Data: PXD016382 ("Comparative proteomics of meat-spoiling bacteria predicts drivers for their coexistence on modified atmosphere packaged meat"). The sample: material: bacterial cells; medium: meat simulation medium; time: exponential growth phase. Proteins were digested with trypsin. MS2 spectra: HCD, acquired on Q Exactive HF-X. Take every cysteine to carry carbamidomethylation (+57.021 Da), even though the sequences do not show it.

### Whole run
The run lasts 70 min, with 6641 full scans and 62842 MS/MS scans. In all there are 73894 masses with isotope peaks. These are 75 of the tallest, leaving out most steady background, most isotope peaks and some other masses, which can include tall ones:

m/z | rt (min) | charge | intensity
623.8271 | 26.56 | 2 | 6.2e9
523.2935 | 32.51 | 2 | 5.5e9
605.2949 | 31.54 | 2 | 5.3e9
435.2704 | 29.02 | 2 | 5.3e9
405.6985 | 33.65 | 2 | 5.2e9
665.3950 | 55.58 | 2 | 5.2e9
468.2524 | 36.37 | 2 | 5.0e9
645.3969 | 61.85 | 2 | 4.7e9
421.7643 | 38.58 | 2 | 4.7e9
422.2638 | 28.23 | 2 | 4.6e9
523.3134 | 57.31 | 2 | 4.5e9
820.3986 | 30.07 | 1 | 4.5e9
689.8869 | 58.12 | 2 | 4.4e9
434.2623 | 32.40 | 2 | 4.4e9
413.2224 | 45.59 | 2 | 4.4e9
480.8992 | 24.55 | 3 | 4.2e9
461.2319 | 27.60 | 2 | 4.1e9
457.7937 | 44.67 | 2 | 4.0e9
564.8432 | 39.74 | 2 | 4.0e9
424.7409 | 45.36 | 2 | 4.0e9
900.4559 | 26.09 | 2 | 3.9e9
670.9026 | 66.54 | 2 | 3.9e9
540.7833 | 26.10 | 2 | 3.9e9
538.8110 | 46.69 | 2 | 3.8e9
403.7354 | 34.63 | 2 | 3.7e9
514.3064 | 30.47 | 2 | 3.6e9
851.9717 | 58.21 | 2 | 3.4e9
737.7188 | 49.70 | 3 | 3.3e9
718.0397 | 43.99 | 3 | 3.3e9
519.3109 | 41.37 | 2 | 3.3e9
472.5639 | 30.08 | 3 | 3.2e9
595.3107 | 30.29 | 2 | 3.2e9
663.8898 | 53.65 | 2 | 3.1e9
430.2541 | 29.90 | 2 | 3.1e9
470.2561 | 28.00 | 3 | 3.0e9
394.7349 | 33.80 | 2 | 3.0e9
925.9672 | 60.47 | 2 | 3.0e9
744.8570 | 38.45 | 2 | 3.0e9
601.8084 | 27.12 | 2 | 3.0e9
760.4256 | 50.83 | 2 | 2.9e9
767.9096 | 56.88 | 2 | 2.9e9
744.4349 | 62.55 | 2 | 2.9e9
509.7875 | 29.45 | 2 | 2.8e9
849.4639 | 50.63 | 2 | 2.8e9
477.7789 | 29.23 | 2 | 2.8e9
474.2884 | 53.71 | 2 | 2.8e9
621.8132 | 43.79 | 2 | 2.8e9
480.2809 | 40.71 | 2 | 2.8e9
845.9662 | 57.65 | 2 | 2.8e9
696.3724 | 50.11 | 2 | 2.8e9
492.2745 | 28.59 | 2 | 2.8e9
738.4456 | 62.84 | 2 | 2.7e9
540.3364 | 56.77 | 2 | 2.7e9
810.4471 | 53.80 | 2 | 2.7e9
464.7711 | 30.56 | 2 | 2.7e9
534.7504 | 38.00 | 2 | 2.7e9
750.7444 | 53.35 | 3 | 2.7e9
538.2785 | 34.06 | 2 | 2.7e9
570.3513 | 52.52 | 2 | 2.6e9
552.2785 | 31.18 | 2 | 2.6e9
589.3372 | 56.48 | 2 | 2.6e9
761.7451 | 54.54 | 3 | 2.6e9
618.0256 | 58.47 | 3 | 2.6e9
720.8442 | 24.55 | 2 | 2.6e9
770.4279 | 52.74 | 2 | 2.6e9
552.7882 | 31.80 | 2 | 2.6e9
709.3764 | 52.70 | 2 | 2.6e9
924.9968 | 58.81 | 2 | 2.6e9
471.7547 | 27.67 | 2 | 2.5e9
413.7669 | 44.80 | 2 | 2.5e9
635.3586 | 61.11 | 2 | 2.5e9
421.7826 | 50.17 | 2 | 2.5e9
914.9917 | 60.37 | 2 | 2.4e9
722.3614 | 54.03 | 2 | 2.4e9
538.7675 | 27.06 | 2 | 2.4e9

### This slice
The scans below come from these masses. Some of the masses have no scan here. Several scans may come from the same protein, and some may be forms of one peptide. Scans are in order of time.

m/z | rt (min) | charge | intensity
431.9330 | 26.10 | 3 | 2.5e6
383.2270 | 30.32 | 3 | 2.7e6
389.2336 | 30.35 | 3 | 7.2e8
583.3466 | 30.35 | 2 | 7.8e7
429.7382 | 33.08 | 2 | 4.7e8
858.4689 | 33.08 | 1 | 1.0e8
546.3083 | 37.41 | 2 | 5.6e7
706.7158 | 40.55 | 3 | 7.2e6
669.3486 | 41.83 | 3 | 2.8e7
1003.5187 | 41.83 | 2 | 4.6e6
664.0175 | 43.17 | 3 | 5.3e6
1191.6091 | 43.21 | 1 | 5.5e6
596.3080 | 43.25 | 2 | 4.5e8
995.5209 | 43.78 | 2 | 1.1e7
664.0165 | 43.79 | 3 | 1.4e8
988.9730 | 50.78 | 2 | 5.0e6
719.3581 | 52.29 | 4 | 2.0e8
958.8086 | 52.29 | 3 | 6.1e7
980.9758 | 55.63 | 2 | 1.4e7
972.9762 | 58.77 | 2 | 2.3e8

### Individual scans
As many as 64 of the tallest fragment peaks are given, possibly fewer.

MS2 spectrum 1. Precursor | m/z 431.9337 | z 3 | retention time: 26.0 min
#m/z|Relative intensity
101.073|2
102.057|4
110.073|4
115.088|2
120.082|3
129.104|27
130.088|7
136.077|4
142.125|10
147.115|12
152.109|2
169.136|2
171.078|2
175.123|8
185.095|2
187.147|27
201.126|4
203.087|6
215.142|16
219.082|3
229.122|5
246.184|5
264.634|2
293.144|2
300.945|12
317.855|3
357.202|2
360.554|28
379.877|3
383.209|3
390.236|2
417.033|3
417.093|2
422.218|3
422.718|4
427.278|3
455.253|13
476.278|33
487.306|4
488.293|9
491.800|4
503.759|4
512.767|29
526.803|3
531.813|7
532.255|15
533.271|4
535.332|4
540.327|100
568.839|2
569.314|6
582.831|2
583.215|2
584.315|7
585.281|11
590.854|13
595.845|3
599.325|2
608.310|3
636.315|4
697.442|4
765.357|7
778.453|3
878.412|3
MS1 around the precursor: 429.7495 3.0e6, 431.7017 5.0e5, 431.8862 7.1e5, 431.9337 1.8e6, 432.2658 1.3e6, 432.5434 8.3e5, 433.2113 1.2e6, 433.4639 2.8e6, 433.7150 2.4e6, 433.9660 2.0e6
Call: ITPERPLPSRK
Confidence in the match: high
Alternatives: none
Source protein: DEAD-box ATP-dependent RNA helicase CshA (cshA, A0AAW9JPV5)
Peak annotations:
102.057	immonium E
129.104	y1-H2O
130.088	y1-NH3
147.115	y1
187.147	a2
215.142	b2
360.554	y9³⁺
383.209	internal PER
427.278	y7²⁺
487.306	y4
491.800	y8²⁺
531.813	y9-NH3²⁺
540.327	y9²⁺
590.854	y10²⁺
697.442	y6

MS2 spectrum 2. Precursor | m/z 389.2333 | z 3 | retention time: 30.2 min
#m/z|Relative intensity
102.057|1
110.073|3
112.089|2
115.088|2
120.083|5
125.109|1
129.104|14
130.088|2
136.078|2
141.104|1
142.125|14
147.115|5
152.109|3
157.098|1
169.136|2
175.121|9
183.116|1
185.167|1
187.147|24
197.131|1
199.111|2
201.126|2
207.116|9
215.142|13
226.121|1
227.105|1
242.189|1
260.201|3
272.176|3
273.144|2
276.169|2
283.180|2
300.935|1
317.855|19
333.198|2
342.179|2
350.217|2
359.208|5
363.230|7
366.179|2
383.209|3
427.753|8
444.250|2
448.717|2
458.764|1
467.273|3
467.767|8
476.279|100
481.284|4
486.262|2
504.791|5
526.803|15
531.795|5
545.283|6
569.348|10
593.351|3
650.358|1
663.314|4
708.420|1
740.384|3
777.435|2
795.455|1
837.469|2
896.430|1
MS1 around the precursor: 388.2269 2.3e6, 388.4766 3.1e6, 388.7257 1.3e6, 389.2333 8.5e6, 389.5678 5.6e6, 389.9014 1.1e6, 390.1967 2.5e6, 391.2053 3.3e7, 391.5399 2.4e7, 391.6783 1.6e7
Against scan 1, the neutral mass is about 128.10 Da lighter. The peaks in common include scan 1's b2. Shifted by that mass, divided by the ion's charge: scan 1's y4 to 359.208 (y3 here), y6 to 569.348 (y5 here), y7²⁺ to 363.230 (y6²⁺ here), y8²⁺ to 427.753 (y7²⁺ here), y9²⁺ to 476.279 (y8²⁺ here).
Call: ITPERPLPSR
Confidence in the match: high
Alternatives: none
Source protein: DEAD-box ATP-dependent RNA helicase CshA (cshA, A0AAW9JPV5)
Peak annotations:
102.057	immonium E
112.089	immonium R-NH3
175.121	y1
187.147	a2
197.131	b2-H2O
199.111	internal TP
215.142	b2
227.105	internal PE
276.169	y5-H2O²⁺
317.855	y8³⁺
342.179	y3-NH3
359.208	y3
363.230	y6²⁺
383.209	internal PER
427.753	y7²⁺
467.273	y8-H2O²⁺
467.767	y8-NH3²⁺
476.279	y8²⁺
526.803	y9²⁺
569.348	y5
593.351	internal PERPL
708.420	y6-NH3
837.469	y7-NH3

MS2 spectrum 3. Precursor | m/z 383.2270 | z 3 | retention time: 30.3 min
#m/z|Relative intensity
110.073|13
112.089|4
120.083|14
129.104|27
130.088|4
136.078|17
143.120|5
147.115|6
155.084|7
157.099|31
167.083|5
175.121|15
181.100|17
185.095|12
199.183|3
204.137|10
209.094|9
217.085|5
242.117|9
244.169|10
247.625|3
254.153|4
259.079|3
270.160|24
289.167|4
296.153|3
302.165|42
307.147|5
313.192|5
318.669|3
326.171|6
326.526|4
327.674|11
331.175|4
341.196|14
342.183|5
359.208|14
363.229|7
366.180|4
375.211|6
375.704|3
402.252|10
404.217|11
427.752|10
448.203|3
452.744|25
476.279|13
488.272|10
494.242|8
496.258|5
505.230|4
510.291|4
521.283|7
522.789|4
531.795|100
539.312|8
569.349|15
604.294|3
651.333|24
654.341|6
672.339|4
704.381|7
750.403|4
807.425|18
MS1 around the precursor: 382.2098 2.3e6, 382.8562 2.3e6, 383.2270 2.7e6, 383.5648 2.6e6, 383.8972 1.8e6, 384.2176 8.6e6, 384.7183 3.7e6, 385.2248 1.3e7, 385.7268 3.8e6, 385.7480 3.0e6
Call: IT(-18.01)PERPLPSR
Confidence in the match: low
Alternatives: none
Source protein: DEAD-box ATP-dependent RNA helicase CshA (cshA, A0AAW9JPV5), if the peptide is right
Peak annotations:
112.089	immonium R-NH3
175.121	y1
341.196	y3-H2O
342.183	y3-NH3
359.208	y3
363.229	y6²⁺
427.752	y7²⁺
476.279	y8²⁺
569.349	y5

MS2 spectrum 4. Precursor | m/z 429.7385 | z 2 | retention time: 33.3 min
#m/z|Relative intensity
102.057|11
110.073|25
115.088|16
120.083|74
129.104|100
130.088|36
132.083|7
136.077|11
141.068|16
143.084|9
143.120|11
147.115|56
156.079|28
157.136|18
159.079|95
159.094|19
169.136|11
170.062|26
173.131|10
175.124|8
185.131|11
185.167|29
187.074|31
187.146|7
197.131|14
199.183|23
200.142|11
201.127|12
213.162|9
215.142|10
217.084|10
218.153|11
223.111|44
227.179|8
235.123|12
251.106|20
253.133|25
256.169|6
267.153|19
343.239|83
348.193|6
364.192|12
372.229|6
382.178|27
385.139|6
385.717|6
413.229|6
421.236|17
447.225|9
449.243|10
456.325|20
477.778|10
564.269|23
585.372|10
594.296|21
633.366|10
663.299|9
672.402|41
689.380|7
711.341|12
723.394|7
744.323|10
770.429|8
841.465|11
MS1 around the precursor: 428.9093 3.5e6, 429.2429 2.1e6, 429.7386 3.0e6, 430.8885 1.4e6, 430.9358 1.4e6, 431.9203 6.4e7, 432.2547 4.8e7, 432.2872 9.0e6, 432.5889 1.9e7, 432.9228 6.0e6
Call: DASEIPVK
Confidence in the match: fairly high
Alternatives: none
Source protein: DEAD-box ATP-dependent RNA helicase CshA (cshA, A0AAW9JPV5)
Peak annotations:
102.057	immonium E
129.104	y1-H2O
130.088	y1-NH3
147.115	y1
159.079	a2
187.074	b2
343.239	y3
385.139	b4-H2O
456.325	y4
585.372	y5
672.402	y6

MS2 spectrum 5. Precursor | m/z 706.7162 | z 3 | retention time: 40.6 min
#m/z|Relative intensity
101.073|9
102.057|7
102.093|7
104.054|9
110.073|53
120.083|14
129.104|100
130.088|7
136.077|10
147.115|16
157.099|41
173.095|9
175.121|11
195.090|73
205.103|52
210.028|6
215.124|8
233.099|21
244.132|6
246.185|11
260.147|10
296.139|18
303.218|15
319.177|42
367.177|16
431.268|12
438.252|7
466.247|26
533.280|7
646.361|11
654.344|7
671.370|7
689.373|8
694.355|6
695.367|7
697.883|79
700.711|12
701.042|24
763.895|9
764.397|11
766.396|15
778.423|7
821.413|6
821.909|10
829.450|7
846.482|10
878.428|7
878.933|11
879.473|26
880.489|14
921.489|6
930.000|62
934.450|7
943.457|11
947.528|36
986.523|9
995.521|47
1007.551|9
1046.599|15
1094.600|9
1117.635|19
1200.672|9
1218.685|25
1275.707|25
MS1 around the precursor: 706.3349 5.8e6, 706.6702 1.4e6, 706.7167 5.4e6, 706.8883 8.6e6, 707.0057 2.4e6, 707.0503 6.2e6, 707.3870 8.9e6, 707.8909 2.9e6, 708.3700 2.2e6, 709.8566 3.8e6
Call: KMTTLRPPTNAEAFEGQVK
Confidence in the match: fairly high
Alternatives: none
Source protein: DEAD-box ATP-dependent RNA helicase CshA (cshA, A0AAW9JPV5)
Peak annotations:
101.073	immonium Q
102.057	immonium E
104.054	immonium M
120.083	immonium F
129.104	y1-H2O
130.088	y1-NH3
147.115	y1
246.185	y2
260.147	b2
431.268	y4
689.373	y6-H2O
694.355	y13²⁺
700.711	prec-H2O³⁺
701.042	prec-NH3³⁺
763.895	y14-NH3²⁺
764.397	y14-NH3²⁺+i
778.423	y7
879.473	y16²⁺
921.489	y17-NH3²⁺
930.000	y17²⁺
986.523	b18²⁺
995.521	y18²⁺

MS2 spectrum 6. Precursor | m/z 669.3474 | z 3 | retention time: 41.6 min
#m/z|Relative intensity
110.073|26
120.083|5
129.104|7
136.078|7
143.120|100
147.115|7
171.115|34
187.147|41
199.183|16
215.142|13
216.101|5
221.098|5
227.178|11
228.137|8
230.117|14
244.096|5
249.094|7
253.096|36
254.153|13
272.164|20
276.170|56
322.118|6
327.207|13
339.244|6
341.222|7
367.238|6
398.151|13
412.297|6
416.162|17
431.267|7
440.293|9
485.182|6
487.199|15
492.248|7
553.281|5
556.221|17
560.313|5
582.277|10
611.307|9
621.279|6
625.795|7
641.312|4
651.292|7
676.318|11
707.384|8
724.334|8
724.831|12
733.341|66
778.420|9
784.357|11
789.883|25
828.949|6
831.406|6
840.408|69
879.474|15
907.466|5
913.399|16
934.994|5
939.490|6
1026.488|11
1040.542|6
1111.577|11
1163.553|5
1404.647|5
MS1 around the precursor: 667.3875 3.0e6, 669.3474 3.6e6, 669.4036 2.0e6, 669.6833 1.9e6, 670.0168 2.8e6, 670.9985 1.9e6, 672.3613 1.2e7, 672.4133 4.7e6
Against scan 5, this peptide measures about 112.11 Da lighter. Recurring here: scan 5's y1, y4, y7 and y16²⁺.
Call: M(+15.99)TTLRPPTNAEAFEGQVK
Confidence in the match: fairly high
Alternatives: none
Source protein: DEAD-box ATP-dependent RNA helicase CshA (cshA, A0AAW9JPV5)
Peak annotations:
120.083	immonium F
129.104	y1-H2O
147.115	y1
221.098	a2
249.094	b2
431.267	y4
560.313	y5
707.384	y6
778.420	y7
828.949	y15²⁺
879.474	y16²⁺
907.466	y8

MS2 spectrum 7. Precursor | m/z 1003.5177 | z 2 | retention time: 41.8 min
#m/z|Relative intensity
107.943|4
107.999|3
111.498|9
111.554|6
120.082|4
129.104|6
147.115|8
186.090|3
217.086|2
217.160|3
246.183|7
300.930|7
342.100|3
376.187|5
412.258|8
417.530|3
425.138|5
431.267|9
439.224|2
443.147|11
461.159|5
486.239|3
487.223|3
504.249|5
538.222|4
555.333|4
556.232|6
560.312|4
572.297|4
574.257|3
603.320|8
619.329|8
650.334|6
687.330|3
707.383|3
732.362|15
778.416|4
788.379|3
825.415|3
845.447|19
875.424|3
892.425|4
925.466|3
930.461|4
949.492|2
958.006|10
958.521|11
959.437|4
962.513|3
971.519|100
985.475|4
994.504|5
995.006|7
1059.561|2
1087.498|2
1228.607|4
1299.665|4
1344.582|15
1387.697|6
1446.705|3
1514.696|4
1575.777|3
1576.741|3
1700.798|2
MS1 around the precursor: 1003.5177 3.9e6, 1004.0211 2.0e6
The same neutral mass as scan 6, in a different charge state and at about the same time. Shared peaks include scan 6's y1, y4, y5, y6 and y7.
Call: M(+15.99)TTLRPPTNAEAFEGQVK
Confidence in the match: fairly high
Alternatives: none
Source protein: DEAD-box ATP-dependent RNA helicase CshA (cshA, A0AAW9JPV5)
Peak annotations:
120.082	immonium F
129.104	y1-H2O
147.115	y1
246.183	y2
431.267	y4
555.333	b5-CH4SO
560.312	y5
619.329	b5
650.334	b12²⁺
707.383	y6
778.416	y7
788.379	b14²⁺
930.461	b17²⁺
971.519	prec-CH4SO²⁺
994.504	prec-H2O²⁺
995.006	prec-NH3²⁺
1228.607	b11
1299.665	b12
1387.697	y13
1446.705	b13
1575.777	b14

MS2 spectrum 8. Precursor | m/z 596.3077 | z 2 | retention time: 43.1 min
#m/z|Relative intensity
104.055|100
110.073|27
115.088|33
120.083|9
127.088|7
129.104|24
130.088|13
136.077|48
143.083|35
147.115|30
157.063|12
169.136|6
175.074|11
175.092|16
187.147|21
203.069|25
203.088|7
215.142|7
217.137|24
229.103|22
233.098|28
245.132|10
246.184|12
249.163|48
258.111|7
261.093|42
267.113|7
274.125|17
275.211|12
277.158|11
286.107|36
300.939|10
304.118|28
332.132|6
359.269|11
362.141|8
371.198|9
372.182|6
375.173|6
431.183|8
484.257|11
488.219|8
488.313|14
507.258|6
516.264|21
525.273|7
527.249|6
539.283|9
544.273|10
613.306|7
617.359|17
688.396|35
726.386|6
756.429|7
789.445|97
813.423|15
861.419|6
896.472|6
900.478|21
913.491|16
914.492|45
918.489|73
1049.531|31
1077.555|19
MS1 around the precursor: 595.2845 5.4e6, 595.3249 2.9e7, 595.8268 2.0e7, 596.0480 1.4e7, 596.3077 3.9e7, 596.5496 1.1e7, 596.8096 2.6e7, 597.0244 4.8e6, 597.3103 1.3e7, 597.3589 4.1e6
Call: AAMETAEELVK
Confidence in the match: high
Alternatives: none
Source protein: DEAD-box ATP-dependent RNA helicase CshA (cshA, A0AAW9JPV5)
Peak annotations:
104.055	immonium M
115.088	a2
129.104	y1-H2O
130.088	y1-NH3
143.083	b2
147.115	y1
175.092	internal AM-CO
203.088	internal AM
233.098	internal ME-CO
246.184	y2
261.093	internal ME
274.125	b3
332.132	internal AME
359.269	y3
362.141	internal MET
372.182	internal EEL
431.183	internal ETAE
488.313	y4
516.264	y9-H2O²⁺
525.273	y9²⁺
617.359	y5
688.396	y6
789.445	y7
900.478	y8-H2O
918.489	y8
1049.531	y9
Likely interfering peptide: SDTIPFNEIHNSNVSLEHEAK, 4+, precursor 596.05. Ions: b2 203.069, b3 304.118, y4 484.257, y5 613.306, y6 726.386, y7 813.423

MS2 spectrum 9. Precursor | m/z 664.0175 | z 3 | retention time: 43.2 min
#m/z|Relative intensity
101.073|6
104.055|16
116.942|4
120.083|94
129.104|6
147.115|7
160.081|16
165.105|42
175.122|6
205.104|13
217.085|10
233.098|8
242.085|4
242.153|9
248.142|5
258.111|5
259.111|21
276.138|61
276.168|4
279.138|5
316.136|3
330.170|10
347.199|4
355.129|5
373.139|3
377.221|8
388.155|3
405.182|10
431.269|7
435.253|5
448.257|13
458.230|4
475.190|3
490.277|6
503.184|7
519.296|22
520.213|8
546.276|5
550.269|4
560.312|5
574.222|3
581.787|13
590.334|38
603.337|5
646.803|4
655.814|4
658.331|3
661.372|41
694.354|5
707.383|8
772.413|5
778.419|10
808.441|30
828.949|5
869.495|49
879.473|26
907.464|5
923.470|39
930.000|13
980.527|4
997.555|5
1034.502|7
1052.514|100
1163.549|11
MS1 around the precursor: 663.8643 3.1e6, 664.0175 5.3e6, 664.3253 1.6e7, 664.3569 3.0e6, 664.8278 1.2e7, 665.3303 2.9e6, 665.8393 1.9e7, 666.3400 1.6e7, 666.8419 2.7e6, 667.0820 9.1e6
Relative to scan 6, the neutral mass is about 15.99 Da lighter. The peaks in common include scan 6's y1, y4, y5, y6, y7, y8, y15²⁺ and y16²⁺. Moved by the same mass: that scan's b2 to 233.098.
Call: MTTLRPPTNAEAFEGQVK
Confidence in the match: high
Alternatives: none
Source protein: DEAD-box ATP-dependent RNA helicase CshA (cshA, A0AAW9JPV5)
Peak annotations:
101.073	immonium Q
104.055	immonium M
120.083	immonium F
129.104	y1-H2O
147.115	y1
205.104	a2
233.098	b2
316.136	b3-H2O
431.269	y4
560.312	y5
603.337	b5
694.354	y13²⁺
707.383	y6
772.413	y14²⁺
778.419	y7
828.949	y15²⁺
879.473	y16²⁺
907.464	y8
930.000	y17²⁺
Likely interfering peptide: FQEDFAAAATTR, 2+, precursor 664.33. Ions: y1 175.122, b2 276.138, y3 377.221, b3 405.182, y4 448.257, y5 519.296, b4 520.213, y6 590.334, y7 661.372, y8 808.441, y9 923.470, y10 1052.514

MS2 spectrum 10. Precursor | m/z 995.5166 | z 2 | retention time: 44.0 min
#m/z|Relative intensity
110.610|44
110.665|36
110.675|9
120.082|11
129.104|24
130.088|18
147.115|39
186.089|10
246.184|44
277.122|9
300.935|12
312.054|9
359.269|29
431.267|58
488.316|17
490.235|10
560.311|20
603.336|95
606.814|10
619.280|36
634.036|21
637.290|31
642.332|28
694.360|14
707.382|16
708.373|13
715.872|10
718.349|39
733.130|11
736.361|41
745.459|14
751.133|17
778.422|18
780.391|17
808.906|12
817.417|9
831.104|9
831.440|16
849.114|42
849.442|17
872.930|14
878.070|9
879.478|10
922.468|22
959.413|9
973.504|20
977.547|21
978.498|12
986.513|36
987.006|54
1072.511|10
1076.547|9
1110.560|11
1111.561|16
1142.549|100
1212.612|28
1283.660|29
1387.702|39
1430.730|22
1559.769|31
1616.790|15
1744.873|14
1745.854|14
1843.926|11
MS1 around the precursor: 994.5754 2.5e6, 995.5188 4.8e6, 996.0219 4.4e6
Same neutral mass as scan 9, at another charge. Recurring here: that scan's b5, y1, y4, y5, y6, y7, y13²⁺ and y16²⁺.
Call: MTTLRPPTNAEAFEGQVK
Confidence in the match: high
Alternatives: none
Source protein: DEAD-box ATP-dependent RNA helicase CshA (cshA, A0AAW9JPV5)
Peak annotations:
120.082	immonium F
129.104	y1-H2O
130.088	y1-NH3
147.115	y1
186.089	internal NA
246.184	y2
277.122	internal FE
431.267	y4
560.311	y5
603.336	b5
606.814	b11²⁺
642.332	b12²⁺
694.360	y13²⁺
707.382	y6
715.872	b13²⁺
778.422	y7
780.391	b14²⁺
808.906	b15²⁺
872.930	b16²⁺
879.478	y16²⁺
922.468	b17²⁺
978.498	y9
986.513	prec-H2O²⁺
987.006	prec-NH3²⁺
1212.612	b11
1283.660	b12
1387.702	y13
1430.730	b13
1559.769	b14
1616.790	b15
1843.926	b17

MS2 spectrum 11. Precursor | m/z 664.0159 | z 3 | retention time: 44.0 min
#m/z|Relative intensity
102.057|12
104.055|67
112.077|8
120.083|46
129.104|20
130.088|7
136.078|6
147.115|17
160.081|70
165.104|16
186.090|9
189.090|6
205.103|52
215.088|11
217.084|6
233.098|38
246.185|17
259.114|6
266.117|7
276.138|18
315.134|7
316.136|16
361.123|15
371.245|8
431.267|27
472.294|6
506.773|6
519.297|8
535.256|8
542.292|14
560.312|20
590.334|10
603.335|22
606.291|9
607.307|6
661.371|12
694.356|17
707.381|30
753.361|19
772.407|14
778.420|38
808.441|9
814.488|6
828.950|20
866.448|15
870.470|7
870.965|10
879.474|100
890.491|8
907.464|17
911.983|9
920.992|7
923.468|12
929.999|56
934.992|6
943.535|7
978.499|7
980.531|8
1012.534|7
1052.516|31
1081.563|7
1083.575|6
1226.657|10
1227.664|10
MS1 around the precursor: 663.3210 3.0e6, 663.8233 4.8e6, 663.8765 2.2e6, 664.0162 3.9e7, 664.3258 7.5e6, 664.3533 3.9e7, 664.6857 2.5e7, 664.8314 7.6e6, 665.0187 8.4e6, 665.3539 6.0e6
Same precursor as scan 9. The peaks in common include scan 9's y6, y7, y8, y13²⁺, y14²⁺, y15²⁺, y16²⁺ and y17²⁺.
Call: MTTLRPPTNAEAFEGQVK
Confidence in the match: high
Alternatives: none
Source protein: DEAD-box ATP-dependent RNA helicase CshA (cshA, A0AAW9JPV5)
Peak annotations:
102.057	immonium E
104.055	immonium M
120.083	immonium F
129.104	y1-H2O
130.088	y1-NH3
147.115	y1
186.090	internal NA
205.103	a2
215.088	b2-H2O
233.098	b2
246.185	y2
315.134	internal NAE
316.136	b3-H2O
371.245	internal TLR
431.267	y4
472.294	internal TTLR
506.773	b9²⁺
542.292	b10²⁺
560.312	y5
603.335	b5
694.356	y13²⁺
707.381	y6
772.407	y14²⁺
778.420	y7
828.950	y15²⁺
870.470	y16-H2O²⁺
870.965	y16-NH3²⁺
879.474	y16²⁺
907.464	y8
920.992	y17-H2O²⁺
929.999	y17²⁺
978.499	y9
1012.534	b9
1083.575	b10
Likely interfering peptide: FQEDFAAAATTR, 2+, precursor 664.32. Ions: b2 276.138, y5 519.297, y6 590.334, y7 661.371, y8 808.441, y9 923.468, y10 1052.516

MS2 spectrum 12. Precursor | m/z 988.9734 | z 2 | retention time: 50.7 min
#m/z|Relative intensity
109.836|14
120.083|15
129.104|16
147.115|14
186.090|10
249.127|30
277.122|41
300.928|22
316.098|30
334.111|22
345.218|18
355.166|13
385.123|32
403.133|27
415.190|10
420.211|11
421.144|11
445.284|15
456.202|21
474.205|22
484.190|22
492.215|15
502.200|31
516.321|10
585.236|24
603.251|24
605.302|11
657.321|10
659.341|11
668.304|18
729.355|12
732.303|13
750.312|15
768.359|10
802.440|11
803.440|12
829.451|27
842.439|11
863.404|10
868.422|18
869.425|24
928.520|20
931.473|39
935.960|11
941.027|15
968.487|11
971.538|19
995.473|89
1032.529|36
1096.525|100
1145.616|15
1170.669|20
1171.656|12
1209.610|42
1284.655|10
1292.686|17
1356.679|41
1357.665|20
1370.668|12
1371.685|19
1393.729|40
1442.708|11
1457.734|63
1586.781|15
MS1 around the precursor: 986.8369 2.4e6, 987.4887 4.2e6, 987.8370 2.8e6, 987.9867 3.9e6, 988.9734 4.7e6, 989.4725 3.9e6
Call: EGM(+15.99)SVTFITPNEM(+15.99)GYLR
Confidence in the match: fairly high
Alternatives: none
Source protein: DEAD-box ATP-dependent RNA helicase CshA (cshA, A0AAW9JPV5)
Peak annotations:
120.083	immonium F
316.098	b3-H2O
334.111	b3
403.133	b4-H2O
421.144	b4
502.200	b5-H2O
603.251	b6-H2O
605.302	y10²⁺
750.312	b7-H2O
863.404	b8-H2O
931.473	y8-CH4SO
995.473	y8
1032.529	y9-CH4SO
1096.525	y9
1145.616	y10-CH4SO
1209.610	y10
1292.686	y11-CH4SO
1356.679	y11
1393.729	y12-CH4SO
1457.734	y12

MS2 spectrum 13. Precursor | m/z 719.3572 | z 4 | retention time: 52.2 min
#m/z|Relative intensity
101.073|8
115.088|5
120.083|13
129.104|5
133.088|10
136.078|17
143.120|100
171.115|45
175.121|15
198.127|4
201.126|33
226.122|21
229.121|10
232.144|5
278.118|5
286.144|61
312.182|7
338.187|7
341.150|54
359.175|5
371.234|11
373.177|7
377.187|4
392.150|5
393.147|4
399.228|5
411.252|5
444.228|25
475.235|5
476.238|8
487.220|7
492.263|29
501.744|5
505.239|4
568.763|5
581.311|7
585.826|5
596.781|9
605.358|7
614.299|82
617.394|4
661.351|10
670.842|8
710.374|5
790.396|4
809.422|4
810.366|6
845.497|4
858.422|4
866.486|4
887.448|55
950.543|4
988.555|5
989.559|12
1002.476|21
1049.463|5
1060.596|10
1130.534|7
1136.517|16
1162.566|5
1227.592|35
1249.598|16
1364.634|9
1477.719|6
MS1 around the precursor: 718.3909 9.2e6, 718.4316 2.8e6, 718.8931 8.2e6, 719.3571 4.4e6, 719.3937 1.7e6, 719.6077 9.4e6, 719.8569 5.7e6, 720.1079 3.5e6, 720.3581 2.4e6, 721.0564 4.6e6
Call: GLDISGVTHVYNYDIPQDPESYVHR
Confidence in the match: high
Alternatives: none
Source protein: DEAD-box ATP-dependent RNA helicase CshA (cshA, A0AAW9JPV5)
Peak annotations:
101.073	immonium Q
136.078	immonium Y
143.120	a2
171.115	b2
175.121	y1
198.127	internal PQ-CO
201.126	internal IS
226.122	internal PQ
229.121	internal LD
278.118	internal YN
286.144	b3
312.182	y2
338.187	internal VTH
341.150	internal PQD
371.234	a4
373.177	internal DISG
377.187	internal VYN
393.147	internal NYD
399.228	b4
411.252	y3
444.228	y7²⁺
501.744	y8²⁺
614.299	y10²⁺
661.351	y5
670.842	y11²⁺
790.396	y6
887.448	y7
1002.476	y8
1130.534	y9
1227.592	y10

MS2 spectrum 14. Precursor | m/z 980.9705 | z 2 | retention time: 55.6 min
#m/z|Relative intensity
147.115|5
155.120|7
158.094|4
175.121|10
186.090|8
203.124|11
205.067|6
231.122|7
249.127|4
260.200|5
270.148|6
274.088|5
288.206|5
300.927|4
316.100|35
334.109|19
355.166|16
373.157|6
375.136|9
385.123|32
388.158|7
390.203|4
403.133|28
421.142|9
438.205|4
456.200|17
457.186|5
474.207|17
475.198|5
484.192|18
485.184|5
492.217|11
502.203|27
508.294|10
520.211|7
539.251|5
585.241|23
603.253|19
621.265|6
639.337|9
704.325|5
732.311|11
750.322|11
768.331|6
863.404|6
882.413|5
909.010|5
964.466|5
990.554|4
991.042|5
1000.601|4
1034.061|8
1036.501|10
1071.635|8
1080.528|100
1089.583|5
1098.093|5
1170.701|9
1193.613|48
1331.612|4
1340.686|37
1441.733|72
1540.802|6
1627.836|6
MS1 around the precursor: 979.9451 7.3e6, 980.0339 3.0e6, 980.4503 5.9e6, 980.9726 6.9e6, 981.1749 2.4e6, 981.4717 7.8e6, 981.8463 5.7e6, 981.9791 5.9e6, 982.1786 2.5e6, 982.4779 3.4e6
Relative to scan 12, this peptide measures about 16.01 Da lighter. Recurring here: that scan's b3 and b4. Moved by the same mass: scan 12's y9 to 1080.528, y10 to 1193.613, y11 to 1340.686, y12 to 1441.733.
Call: EGM(+15.99)SVTFITPNEMGYLR
Confidence in the match: high
Alternatives: none
Source protein: DEAD-box ATP-dependent RNA helicase CshA (cshA, A0AAW9JPV5)
Peak annotations:
158.094	y1-NH3
175.121	y1
205.067	internal GM(+15.99)
249.127	internal TF
288.206	y2
316.100	b3-H2O
334.109	b3
375.136	internal NEM
403.133	b4-H2O
421.142	b4
492.217	a5
502.203	b5-H2O
508.294	y4
520.211	b5
603.253	b6-H2O
621.265	b6
639.337	y5
750.322	b7-H2O
768.331	b7
863.404	b8-H2O
964.466	b9-H2O
1080.528	y9
1193.613	y10
1340.686	y11
1441.733	y12
1540.802	y13
1627.836	y14

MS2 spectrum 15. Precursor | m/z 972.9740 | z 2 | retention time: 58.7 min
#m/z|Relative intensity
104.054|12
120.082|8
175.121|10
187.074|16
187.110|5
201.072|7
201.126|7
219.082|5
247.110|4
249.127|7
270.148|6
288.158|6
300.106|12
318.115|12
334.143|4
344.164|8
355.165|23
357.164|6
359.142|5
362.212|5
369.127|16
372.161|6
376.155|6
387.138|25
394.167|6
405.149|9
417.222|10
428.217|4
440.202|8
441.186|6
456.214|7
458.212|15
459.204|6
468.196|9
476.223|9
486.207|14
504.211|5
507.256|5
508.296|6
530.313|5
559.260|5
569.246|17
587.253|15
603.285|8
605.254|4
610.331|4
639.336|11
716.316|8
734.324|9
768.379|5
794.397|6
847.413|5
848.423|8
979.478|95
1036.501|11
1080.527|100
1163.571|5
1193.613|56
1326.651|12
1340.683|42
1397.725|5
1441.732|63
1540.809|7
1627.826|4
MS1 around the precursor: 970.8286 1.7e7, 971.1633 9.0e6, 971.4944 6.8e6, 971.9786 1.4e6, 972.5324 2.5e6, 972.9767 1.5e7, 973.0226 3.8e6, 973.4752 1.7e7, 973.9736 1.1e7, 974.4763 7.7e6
Against scan 14, the neutral mass is about 15.99 Da lighter. Recurring here: scan 14's y4, y5, y9, y10, y11, y12, y13 and y14. Shifted by that mass: that scan's b3 to 318.115, b4 to 405.149.
Call: EGMSVTFITPNEMGYLR
Confidence in the match: high
Alternatives: none
Source protein: DEAD-box ATP-dependent RNA helicase CshA (cshA, A0AAW9JPV5)
Peak annotations:
104.054	immonium M
120.082	immonium F
175.121	y1
187.074	b2
187.110	internal SV
201.072	internal MS-H2O
201.126	internal VT
219.082	internal MS
249.127	internal TF
270.148	internal SVT-H2O
288.158	internal SVT
300.106	b3-H2O
318.115	b3
362.212	internal TFI
387.138	b4-H2O
405.149	b4
486.207	b5-H2O
508.296	y4
587.253	b6-H2O
639.336	y5
734.324	b7-H2O
768.379	y6
847.413	b8-H2O
979.478	y8
1080.527	y9
1193.613	y10
1340.683	y11
1441.732	y12
1540.809	y13
1627.826	y14

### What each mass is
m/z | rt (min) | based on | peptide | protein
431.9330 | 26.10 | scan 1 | ITPERPLPSRK | cshA
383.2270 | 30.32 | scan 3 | IT(-18.01)PERPLPSR (only a guess) | cshA, if the peptide is right
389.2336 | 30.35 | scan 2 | ITPERPLPSR | cshA
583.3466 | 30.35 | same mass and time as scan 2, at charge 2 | ITPERPLPSR | cshA
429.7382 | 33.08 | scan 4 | DASEIPVK | cshA
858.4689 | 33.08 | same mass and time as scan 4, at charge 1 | DASEIPVK | cshA
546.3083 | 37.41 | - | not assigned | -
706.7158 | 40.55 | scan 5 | KMTTLRPPTNAEAFEGQVK | cshA
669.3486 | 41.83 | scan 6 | M(+15.99)TTLRPPTNAEAFEGQVK | cshA
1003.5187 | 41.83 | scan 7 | M(+15.99)TTLRPPTNAEAFEGQVK | cshA
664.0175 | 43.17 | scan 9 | MTTLRPPTNAEAFEGQVK | cshA
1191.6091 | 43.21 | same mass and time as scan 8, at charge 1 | AAMETAEELVK | cshA
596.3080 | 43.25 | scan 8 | AAMETAEELVK | cshA
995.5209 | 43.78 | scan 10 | MTTLRPPTNAEAFEGQVK | cshA
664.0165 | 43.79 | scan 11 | MTTLRPPTNAEAFEGQVK | cshA
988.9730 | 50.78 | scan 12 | EGM(+15.99)SVTFITPNEM(+15.99)GYLR | cshA
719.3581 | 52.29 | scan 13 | GLDISGVTHVYNYDIPQDPESYVHR | cshA
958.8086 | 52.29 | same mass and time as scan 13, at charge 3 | GLDISGVTHVYNYDIPQDPESYVHR | cshA
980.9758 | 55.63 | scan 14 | EGM(+15.99)SVTFITPNEMGYLR | cshA
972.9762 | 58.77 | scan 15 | EGMSVTFITPNEMGYLR | cshA

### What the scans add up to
- Scans 1, 2, 4, 5, 6, 7, 8, 9, 10, 11, 12, 13, 14 and 15: 8 peptides of DEAD-box ATP-dependent RNA helicase CshA (cshA, A0AAW9JPV5). These scans cover residues 302-326, 336-352, 361-390 and 424-442 of its 541 residues. Scan 3 may belong here too.